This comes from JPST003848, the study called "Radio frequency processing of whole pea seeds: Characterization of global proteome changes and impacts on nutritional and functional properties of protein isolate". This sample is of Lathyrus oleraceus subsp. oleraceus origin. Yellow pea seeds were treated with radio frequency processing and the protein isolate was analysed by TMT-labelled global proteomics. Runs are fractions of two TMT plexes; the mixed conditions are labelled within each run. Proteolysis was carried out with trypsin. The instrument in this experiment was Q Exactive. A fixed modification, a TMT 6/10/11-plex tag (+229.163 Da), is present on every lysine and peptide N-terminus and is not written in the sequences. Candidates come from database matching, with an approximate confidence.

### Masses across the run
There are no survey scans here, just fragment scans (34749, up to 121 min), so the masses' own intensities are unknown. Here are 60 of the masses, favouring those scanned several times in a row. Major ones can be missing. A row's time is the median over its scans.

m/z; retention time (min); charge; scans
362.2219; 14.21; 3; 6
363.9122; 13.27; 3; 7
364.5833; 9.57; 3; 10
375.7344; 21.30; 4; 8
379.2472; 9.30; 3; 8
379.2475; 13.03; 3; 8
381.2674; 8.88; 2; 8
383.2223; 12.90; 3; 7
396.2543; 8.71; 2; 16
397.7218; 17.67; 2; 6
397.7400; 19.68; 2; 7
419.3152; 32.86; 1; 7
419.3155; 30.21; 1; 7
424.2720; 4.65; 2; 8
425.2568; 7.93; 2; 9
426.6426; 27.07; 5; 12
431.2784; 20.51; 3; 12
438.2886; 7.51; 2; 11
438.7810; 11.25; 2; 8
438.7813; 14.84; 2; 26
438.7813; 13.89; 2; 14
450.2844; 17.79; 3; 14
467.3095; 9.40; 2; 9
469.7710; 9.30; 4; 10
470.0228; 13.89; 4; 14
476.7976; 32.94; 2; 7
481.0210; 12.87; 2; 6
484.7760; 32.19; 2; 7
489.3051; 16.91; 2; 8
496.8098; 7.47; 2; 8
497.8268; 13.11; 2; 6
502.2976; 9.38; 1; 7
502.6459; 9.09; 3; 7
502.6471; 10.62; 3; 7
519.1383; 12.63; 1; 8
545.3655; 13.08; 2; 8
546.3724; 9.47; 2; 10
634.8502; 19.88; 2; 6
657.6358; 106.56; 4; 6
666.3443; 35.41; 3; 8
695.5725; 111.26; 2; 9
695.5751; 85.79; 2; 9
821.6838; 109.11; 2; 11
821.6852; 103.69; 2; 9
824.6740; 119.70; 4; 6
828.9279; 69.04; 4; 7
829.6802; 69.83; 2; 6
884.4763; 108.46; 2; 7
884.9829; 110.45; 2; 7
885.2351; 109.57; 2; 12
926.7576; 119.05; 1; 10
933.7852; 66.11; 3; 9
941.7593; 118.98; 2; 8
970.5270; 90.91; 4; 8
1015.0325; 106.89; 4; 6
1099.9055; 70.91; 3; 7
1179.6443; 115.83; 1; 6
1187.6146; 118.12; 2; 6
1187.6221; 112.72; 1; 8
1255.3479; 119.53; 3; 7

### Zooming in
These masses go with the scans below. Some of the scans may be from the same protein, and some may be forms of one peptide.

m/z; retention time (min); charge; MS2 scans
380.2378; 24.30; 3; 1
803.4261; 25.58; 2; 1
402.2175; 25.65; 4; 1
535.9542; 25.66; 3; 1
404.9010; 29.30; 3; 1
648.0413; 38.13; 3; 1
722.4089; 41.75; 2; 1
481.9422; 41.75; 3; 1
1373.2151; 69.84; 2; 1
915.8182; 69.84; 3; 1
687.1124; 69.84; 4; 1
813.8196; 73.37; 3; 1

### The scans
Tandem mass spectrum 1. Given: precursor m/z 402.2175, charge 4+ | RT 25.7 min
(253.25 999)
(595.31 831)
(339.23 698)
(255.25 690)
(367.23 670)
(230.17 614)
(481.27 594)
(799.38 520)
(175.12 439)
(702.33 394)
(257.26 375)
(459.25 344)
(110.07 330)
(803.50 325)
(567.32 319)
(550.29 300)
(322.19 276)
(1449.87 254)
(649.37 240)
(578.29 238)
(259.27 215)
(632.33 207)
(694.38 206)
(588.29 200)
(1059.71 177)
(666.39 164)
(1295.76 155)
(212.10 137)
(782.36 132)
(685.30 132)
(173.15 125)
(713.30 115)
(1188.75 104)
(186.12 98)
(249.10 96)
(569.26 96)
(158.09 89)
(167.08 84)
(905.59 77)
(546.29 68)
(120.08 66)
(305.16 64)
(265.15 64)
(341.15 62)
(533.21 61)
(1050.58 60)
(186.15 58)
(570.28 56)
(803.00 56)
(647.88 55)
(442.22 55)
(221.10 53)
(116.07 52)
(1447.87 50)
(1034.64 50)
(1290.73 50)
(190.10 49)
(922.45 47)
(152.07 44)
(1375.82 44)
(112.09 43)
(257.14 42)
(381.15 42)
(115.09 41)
ID: HNNVIPNEHFR (high, 99%)
From: 60S ribosomal protein L13 (KIW84_024131, A0A9D4YIL1)
Fragment ions:
m/z 110.07: immonium H
m/z 112.09: immonium R-NH3
m/z 120.08: immonium F
m/z 158.09: y1-NH3
m/z 175.12: y1
m/z 212.10: int PN
m/z 230.17: intact tag
m/z 305.16: y2-NH3
m/z 322.19: y2
m/z 339.23: a1
m/z 341.15: int PNE
m/z 367.23: b1
m/z 381.15: int NEH
m/z 442.22: y3-NH3
m/z 459.25: y3
m/z 481.27: b2
m/z 567.32: a3
m/z 570.28: y4-H2O
m/z 578.29: b3-NH3
m/z 588.29: y4
m/z 595.31: b3
m/z 666.39: a4
m/z 685.30: y5-NH3
m/z 694.38: b4
m/z 702.33: y5
m/z 782.36: y6-NH3
m/z 799.38: y6

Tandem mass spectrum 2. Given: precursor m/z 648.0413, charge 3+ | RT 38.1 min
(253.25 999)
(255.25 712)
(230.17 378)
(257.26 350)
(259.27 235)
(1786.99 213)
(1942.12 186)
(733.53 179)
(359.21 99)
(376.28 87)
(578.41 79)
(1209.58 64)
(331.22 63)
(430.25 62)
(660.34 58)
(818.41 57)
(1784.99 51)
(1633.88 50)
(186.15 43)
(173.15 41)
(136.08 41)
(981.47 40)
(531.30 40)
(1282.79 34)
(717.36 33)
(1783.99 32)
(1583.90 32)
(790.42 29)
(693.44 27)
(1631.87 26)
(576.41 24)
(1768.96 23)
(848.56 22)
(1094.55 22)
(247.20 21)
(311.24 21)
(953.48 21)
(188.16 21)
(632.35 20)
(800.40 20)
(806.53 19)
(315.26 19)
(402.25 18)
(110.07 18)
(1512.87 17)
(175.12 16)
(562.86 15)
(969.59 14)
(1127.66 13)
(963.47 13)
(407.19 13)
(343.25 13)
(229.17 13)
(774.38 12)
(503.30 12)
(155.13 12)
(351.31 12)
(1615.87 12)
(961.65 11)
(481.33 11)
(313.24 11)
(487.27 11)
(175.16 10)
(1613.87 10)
ID: EATEGTYIDKK (high, 99%)
From: Small ribosomal subunit protein uS17 (KIW84_041186, A0A9D4X9J8)
Fragment ions:
m/z 136.08: immonium Y
m/z 230.17: intact tag
m/z 331.22: a1
m/z 359.21: b1
m/z 376.28: y1
m/z 402.25: a2
m/z 430.25: b2
m/z 481.33: y4++
m/z 503.30: a3
m/z 531.30: b3
m/z 562.86: y5++
m/z 632.35: a4
m/z 660.34: b4
m/z 717.36: b5
m/z 733.53: y2
m/z 790.42: a6
m/z 800.40: b6-H2O
m/z 818.41: b6
m/z 848.56: y3
m/z 953.48: a7
m/z 961.65: y4
m/z 963.47: b7-H2O
m/z 981.47: b7
m/z 1094.55: b8
m/z 1209.58: b9
m/z 1282.79: y7
m/z 1512.87: y9
m/z 1583.90: y10
m/z 1942.12: precursor

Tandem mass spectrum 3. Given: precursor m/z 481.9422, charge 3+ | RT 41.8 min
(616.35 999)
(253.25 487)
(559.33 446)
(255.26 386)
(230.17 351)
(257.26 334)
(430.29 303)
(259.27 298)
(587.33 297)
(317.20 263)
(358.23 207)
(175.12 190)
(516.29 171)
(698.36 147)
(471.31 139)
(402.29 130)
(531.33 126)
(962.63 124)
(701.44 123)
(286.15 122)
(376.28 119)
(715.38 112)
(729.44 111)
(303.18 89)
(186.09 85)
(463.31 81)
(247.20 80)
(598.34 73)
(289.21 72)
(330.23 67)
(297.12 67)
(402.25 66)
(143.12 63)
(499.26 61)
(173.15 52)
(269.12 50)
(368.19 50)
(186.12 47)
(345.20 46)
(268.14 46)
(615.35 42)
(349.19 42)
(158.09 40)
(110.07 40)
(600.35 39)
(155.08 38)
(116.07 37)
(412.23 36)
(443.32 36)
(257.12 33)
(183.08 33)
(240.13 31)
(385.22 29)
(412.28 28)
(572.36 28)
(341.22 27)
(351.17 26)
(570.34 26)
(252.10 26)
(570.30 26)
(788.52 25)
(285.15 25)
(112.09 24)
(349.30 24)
ID: SLEGLQANVQR (high, 99%)
From: 60S ribosomal protein L13 (KIW84_024131, A0A9D4YIL1)
Fragment ions:
m/z 112.09: immonium R-NH3
m/z 158.09: y1-NH3
m/z 175.12: y1
m/z 186.09: int AN
m/z 230.17: intact tag
m/z 285.15: int ANV
m/z 286.15: y2-NH3
m/z 289.21: a1
m/z 303.18: y2
m/z 317.20: b1
m/z 385.22: y3-NH3
m/z 402.25: y3
m/z 402.29: a2
m/z 412.28: b2-H2O
m/z 430.29: b2
m/z 499.26: y4-NH3
m/z 516.29: y4
m/z 531.33: a3
m/z 559.33: b3
m/z 570.30: y5-NH3
m/z 587.33: y5
m/z 598.34: b4-H2O
m/z 616.35: b4
m/z 698.36: y6-NH3
m/z 701.44: a5
m/z 715.38: y6
m/z 729.44: b5

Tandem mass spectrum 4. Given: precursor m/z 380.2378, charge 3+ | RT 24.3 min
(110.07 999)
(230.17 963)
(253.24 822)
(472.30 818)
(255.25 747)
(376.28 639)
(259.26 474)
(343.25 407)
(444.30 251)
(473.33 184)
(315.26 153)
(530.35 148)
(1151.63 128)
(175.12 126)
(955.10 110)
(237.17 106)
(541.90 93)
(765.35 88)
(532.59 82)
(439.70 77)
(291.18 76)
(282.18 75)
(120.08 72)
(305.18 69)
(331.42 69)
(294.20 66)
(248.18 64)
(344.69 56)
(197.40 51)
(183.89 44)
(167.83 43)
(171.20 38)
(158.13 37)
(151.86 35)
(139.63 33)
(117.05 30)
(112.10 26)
ID: no reliable match

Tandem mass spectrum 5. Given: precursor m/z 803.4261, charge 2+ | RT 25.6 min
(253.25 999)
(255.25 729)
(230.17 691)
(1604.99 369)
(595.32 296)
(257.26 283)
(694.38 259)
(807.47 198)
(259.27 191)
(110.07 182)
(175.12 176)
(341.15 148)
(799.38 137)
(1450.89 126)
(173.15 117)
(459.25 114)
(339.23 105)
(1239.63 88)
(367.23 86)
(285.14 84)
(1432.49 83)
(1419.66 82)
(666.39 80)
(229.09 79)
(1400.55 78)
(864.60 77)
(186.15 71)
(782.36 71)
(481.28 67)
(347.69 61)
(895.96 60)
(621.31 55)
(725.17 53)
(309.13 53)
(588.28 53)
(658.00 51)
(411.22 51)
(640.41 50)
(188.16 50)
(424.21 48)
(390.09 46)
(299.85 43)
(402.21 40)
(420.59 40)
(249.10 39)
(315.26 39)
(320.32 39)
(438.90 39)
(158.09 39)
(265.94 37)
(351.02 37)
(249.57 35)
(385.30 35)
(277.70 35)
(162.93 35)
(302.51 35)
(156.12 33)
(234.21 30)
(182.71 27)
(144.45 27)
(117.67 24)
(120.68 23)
Same neutral mass as scan 1, at another charge and at about the same time. Recurring here: that scan's b1, b2, b3, b4, y1, y3, y4 and y6.
ID: HNNVIPNEHFR (high, 99%)
From: 60S ribosomal protein L13 (KIW84_024131, A0A9D4YIL1)
Fragment ions:
m/z 110.07: immonium H
m/z 158.09: y1-NH3
m/z 175.12: y1
m/z 230.17: intact tag
m/z 339.23: a1
m/z 341.15: int PNE
m/z 367.23: b1
m/z 459.25: y3
m/z 481.28: b2
m/z 588.28: y4
m/z 595.32: b3
m/z 666.39: a4
m/z 694.38: b4
m/z 782.36: y6-NH3
m/z 799.38: y6
m/z 807.47: b5
m/z 1239.63: y10

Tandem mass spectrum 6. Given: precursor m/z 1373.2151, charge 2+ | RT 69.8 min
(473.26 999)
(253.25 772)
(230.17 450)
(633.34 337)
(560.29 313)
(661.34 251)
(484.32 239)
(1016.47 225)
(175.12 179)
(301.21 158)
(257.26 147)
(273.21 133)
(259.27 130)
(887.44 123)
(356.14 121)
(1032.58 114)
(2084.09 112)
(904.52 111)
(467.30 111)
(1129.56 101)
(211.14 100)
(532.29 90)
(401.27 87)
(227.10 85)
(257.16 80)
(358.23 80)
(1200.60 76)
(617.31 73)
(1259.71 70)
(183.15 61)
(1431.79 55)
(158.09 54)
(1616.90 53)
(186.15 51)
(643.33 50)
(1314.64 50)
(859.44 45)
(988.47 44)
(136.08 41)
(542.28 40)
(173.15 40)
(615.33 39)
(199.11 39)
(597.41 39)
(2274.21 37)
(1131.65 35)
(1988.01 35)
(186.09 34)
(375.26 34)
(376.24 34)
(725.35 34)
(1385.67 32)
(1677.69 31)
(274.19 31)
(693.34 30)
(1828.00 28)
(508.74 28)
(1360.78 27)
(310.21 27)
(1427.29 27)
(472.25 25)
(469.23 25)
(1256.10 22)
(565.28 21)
ID: AGDSTPEELANATQVQGSYLPIVR (high, 99%)
From: 60S ribosomal protein L13 (KIW84_024131, A0A9D4YIL1)
Fragment ions:
m/z 136.08: immonium Y
m/z 158.09: y1-NH3
m/z 175.12: y1
m/z 183.15: int LP-CO
m/z 186.09: int AN
m/z 199.11: int TP
m/z 211.14: int LP
m/z 227.10: int PE
m/z 230.17: intact tag
m/z 257.16: y2-NH3
m/z 273.21: a1
m/z 274.19: y2
m/z 301.21: b1
m/z 310.21: int PIV
m/z 356.14: int PEE
m/z 358.23: b2
m/z 467.30: y4-NH3
m/z 469.23: int PEEL
m/z 473.26: b3
m/z 484.32: y4
m/z 532.29: a4
m/z 542.28: b4-H2O
m/z 560.29: b4
m/z 597.41: y5
m/z 633.34: a5
m/z 643.33: b5-H2O
m/z 661.34: b5
m/z 859.44: a7
m/z 887.44: b7
m/z 904.52: y8
m/z 988.47: a8
m/z 1016.47: b8
m/z 1032.58: y9
m/z 1129.56: b9
m/z 1131.65: y10
m/z 1200.60: b10
m/z 1259.71: y11
m/z 1314.64: b11
m/z 1385.67: b12
m/z 1431.79: y13

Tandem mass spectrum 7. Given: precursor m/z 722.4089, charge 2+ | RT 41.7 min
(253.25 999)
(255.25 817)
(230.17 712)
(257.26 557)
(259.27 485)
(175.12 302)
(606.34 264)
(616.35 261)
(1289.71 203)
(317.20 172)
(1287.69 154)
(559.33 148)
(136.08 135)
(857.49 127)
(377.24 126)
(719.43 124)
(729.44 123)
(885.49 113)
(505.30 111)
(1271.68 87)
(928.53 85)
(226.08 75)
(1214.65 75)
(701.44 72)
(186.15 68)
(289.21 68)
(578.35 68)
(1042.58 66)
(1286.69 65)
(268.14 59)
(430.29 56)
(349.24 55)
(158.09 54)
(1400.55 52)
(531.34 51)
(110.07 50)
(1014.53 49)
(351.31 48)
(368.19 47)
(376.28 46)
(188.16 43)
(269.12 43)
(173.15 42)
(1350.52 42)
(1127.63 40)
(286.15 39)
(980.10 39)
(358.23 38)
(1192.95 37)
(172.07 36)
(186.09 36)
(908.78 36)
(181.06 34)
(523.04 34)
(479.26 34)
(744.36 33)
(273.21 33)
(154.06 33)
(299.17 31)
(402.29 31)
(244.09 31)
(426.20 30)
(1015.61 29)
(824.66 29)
Same neutral mass as scan 3, in a different charge state and at about the same time. Shared peaks include that scan's b1, b2, b3, b4, b5 and y1.
ID: SLEGLQANVQR (high, 99%)
From: 60S ribosomal protein L13 (KIW84_024131, A0A9D4YIL1)
Fragment ions:
m/z 158.09: y1-NH3
m/z 175.12: y1
m/z 230.17: intact tag
m/z 286.15: y2-NH3
m/z 289.21: a1
m/z 299.17: int GLQ
m/z 317.20: b1
m/z 402.29: a2
m/z 430.29: b2
m/z 531.34: a3
m/z 559.33: b3
m/z 616.35: b4
m/z 701.44: a5
m/z 729.44: b5
m/z 857.49: b6
m/z 885.49: y8
m/z 928.53: b7
m/z 1014.53: y9
m/z 1042.58: b8

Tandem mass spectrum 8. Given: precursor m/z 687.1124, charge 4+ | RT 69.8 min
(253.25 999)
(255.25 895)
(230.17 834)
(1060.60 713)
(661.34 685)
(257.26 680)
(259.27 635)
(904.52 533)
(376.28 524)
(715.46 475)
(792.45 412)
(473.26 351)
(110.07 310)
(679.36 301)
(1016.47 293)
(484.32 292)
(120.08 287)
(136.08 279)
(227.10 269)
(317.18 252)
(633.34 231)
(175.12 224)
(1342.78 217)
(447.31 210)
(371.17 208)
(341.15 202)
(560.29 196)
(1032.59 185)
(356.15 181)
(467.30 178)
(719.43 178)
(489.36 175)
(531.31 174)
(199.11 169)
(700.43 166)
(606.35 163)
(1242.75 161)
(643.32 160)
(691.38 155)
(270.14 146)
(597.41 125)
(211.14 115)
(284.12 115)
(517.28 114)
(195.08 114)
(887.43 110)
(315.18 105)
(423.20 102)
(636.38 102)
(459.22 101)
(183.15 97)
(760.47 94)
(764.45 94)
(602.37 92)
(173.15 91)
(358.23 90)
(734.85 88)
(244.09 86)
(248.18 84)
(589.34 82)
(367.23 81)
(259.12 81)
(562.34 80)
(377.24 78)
The same neutral mass as scan 6, in a different charge state and at about the same time. Recurring here: scan 6's b5, b7, b8, y1, y4, y5, y8 and y9.
ID: AGDSTPEELANATQVQGSYLPIVR (high, 99%)
From: 60S ribosomal protein L13 (KIW84_024131, A0A9D4YIL1)
Fragment ions:
m/z 136.08: immonium Y
m/z 175.12: y1
m/z 230.17: intact tag
m/z 356.15: int PEE
m/z 358.23: b2
m/z 467.30: y4-NH3
m/z 473.26: b3
m/z 484.32: y4
m/z 560.29: b4
m/z 597.41: y5
m/z 633.34: a5
m/z 643.32: b5-H2O
m/z 661.34: b5
m/z 760.47: y6
m/z 887.43: b7
m/z 904.52: y8
m/z 1016.47: b8
m/z 1032.59: y9

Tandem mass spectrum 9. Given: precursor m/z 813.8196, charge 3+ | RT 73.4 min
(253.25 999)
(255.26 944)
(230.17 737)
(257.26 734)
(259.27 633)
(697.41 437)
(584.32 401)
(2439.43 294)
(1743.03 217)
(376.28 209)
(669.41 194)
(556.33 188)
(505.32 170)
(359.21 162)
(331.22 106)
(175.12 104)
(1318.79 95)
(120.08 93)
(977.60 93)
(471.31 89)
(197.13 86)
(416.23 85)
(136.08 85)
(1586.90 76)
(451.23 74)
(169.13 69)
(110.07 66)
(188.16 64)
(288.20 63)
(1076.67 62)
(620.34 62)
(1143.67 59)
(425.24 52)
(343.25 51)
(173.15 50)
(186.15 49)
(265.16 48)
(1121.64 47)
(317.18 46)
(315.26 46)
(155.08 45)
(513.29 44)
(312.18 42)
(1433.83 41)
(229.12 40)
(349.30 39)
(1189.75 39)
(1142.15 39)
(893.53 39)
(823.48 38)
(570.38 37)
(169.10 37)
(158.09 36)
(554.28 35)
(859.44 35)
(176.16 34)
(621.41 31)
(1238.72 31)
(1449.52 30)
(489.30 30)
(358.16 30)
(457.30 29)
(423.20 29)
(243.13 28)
ID: EGPALPVLDELVKDEK (high, 99%)
From: caffeoyl-CoA O-methyltransferase (KIW84_073245, A0A9D4VQD5)
Fragment ions:
m/z 230.17: intact tag
m/z 331.22: a1
m/z 358.16: int LDE
m/z 359.21: b1
m/z 376.28: y1
m/z 416.23: b2
m/z 425.24: int PVLD
m/z 489.30: y4++
m/z 505.32: y2
m/z 513.29: b3
m/z 554.28: int PVLDE
m/z 556.33: a4
m/z 584.32: b4
m/z 620.34: y3
m/z 669.41: a5
m/z 697.41: b5
m/z 893.53: b7
m/z 977.60: y4
m/z 1076.67: y5
m/z 1121.64: b9
m/z 1189.75: y6
m/z 1318.79: y7
m/z 1433.83: y8
m/z 1743.03: y11
m/z 2439.43: precursor

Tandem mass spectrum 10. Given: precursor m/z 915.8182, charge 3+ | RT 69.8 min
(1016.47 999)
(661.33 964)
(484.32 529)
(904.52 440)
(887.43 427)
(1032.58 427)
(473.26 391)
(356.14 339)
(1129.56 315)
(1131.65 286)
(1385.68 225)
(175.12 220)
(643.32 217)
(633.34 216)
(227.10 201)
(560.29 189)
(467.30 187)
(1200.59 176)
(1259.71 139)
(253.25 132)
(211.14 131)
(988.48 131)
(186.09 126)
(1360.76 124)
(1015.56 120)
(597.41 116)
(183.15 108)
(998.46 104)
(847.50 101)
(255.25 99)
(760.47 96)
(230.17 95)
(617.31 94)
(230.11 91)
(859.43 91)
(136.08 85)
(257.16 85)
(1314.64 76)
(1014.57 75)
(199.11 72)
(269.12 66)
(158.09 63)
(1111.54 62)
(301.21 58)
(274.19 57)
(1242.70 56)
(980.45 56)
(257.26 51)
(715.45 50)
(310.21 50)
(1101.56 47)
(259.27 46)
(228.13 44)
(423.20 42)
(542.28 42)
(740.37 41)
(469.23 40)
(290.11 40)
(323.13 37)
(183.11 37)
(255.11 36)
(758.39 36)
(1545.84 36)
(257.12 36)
The same neutral mass as scan 8, at another charge and at about the same time. The peaks in common include that scan's b7, b8, y1, y4, y5, y6, y8 and y9.
ID: AGDSTPEELANATQVQGSYLPIVR (high, 99%)
From: 60S ribosomal protein L13 (KIW84_024131, A0A9D4YIL1)
Fragment ions:
m/z 136.08: immonium Y
m/z 158.09: y1-NH3
m/z 175.12: y1
m/z 183.15: int LP-CO
m/z 186.09: int AN
m/z 199.11: int TP
m/z 211.14: int LP
m/z 227.10: int PE
m/z 228.13: int QV
m/z 230.11: int TQ
m/z 230.17: intact tag
m/z 257.12: int ANA
m/z 257.16: y2-NH3
m/z 274.19: y2
m/z 301.21: b1
m/z 310.21: int PIV
m/z 356.14: int PEE
m/z 467.30: y4-NH3
m/z 469.23: int PEEL
m/z 473.26: b3
m/z 484.32: y4
m/z 542.28: b4-H2O
m/z 560.29: b4
m/z 597.41: y5
m/z 633.34: a5
m/z 643.32: b5-H2O
m/z 661.33: b5
m/z 740.37: b6-H2O
m/z 758.39: b6
m/z 760.47: y6
m/z 847.50: y7
m/z 859.43: a7
m/z 887.43: b7
m/z 904.52: y8
m/z 988.48: a8
m/z 998.46: b8-H2O
m/z 1014.57: y9-H2O
m/z 1015.56: y9-NH3
m/z 1016.47: b8
m/z 1032.58: y9
m/z 1101.56: a9
m/z 1111.54: b9-H2O
m/z 1129.56: b9
m/z 1131.65: y10
m/z 1200.59: b10
m/z 1259.71: y11
m/z 1314.64: b11
m/z 1360.76: y12
m/z 1385.68: b12
m/z 1545.84: y14

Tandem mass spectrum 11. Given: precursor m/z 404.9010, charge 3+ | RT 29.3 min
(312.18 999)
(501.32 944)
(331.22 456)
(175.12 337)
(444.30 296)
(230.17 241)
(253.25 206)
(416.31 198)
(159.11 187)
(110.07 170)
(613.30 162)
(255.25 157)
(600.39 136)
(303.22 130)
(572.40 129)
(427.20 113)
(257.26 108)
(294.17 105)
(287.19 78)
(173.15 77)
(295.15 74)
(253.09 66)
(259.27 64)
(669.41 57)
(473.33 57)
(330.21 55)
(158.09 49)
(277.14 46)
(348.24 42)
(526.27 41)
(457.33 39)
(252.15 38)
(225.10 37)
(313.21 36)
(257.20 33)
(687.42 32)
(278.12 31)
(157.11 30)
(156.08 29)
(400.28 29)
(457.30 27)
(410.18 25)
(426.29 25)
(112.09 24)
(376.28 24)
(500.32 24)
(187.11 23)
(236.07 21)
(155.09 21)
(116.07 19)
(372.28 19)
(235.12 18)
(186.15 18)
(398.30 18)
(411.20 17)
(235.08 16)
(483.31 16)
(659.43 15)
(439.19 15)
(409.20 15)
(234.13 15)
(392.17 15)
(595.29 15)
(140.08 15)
ID: TIGVSVDHR (high, 99%)
From: 60S ribosomal protein L13 (KIW84_024131, A0A9D4YIL1)
Fragment ions:
m/z 110.07: immonium H
m/z 112.09: immonium R-NH3
m/z 157.11: y1-H2O
m/z 158.09: y1-NH3
m/z 159.11: int VS-CO
m/z 175.12: y1
m/z 187.11: int VS
m/z 225.10: int DH-CO
m/z 230.17: intact tag
m/z 253.09: int DH
m/z 294.17: y2-H2O
m/z 295.15: y2-NH3
m/z 303.22: a1
m/z 312.18: y2
m/z 331.22: b1
m/z 409.20: y3-H2O
m/z 410.18: y3-NH3
m/z 416.31: a2
m/z 426.29: b2-H2O
m/z 427.20: y3
m/z 439.19: int SVDH
m/z 444.30: b2
m/z 473.33: a3
m/z 483.31: b3-H2O
m/z 501.32: b3
m/z 526.27: y4
m/z 572.40: a4
m/z 595.29: y5-H2O
m/z 600.39: b4
m/z 613.30: y5
m/z 659.43: a5
m/z 669.41: b5-H2O
m/z 687.42: b5

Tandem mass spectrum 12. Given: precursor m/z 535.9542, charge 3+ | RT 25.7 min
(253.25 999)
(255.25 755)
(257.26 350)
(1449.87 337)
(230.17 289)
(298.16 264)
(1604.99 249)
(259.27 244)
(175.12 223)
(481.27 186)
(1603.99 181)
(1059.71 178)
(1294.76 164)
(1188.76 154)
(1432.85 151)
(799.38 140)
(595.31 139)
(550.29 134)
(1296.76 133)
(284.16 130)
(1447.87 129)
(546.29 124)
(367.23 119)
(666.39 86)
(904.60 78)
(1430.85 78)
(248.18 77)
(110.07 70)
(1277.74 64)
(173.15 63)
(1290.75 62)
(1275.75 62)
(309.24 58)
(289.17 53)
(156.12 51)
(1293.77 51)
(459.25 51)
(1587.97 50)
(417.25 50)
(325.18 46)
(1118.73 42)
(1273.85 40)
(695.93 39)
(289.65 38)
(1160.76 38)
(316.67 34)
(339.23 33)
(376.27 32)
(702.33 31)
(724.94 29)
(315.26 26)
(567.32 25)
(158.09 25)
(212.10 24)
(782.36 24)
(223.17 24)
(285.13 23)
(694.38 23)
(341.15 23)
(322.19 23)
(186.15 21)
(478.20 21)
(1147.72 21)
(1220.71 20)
Same neutral mass as scan 1, at another charge and at about the same time. Shared peaks include that scan's b2, b3, b4, y1, y2, y3, y5 and y6.
ID: HNNVIPNEHFR (high, 99%)
From: 60S ribosomal protein L13 (KIW84_024131, A0A9D4YIL1)
Fragment ions:
m/z 110.07: immonium H
m/z 158.09: y1-NH3
m/z 175.12: y1
m/z 230.17: intact tag
m/z 289.65: b3-NH3++
m/z 298.16: b3++
m/z 322.19: y2
m/z 339.23: a1
m/z 367.23: b1
m/z 459.25: y3
m/z 481.27: b2
m/z 567.32: a3
m/z 595.31: b3
m/z 666.39: a4
m/z 694.38: b4
m/z 702.33: y5
m/z 782.36: y6-NH3
m/z 799.38: y6
Apparently also in the isolation window: KKDEIER, 3+, precursor 535.67. Ions: y3 417.25, y4 546.29, b3 1059.71, b4 1188.76

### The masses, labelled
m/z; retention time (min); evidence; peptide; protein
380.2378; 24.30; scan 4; unknown; -
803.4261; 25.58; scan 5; HNNVIPNEHFR; 60S ribosomal protein L13 (A0A9D4YIL1)
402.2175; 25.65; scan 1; HNNVIPNEHFR; 60S ribosomal protein L13 (A0A9D4YIL1)
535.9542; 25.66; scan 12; HNNVIPNEHFR; 60S ribosomal protein L13 (A0A9D4YIL1)
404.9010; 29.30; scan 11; TIGVSVDHR; 60S ribosomal protein L13 (A0A9D4YIL1)
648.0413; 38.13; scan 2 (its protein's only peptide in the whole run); EATEGTYIDKK; Small ribosomal subunit protein uS17 (A0A9D4X9J8) (rests on one peptide)
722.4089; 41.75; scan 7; SLEGLQANVQR; 60S ribosomal protein L13 (A0A9D4YIL1)
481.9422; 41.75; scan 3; SLEGLQANVQR; 60S ribosomal protein L13 (A0A9D4YIL1)
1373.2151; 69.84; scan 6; AGDSTPEELANATQVQGSYLPIVR; 60S ribosomal protein L13 (A0A9D4YIL1)
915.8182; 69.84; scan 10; AGDSTPEELANATQVQGSYLPIVR; 60S ribosomal protein L13 (A0A9D4YIL1)
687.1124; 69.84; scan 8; AGDSTPEELANATQVQGSYLPIVR; 60S ribosomal protein L13 (A0A9D4YIL1)
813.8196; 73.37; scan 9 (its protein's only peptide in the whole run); EGPALPVLDELVKDEK; caffeoyl-CoA O-methyltransferase (A0A9D4VQD5) (rests on one peptide)

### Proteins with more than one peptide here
- Scans 1, 3, 5, 6, 7, 8, 10, 11 and 12: 4 peptides of 60S ribosomal protein L13 (KIW84_024131, A0A9D4YIL1). These scans cover residues 4-14, 92-100, 105-115 and 135-158 of its 207 residues.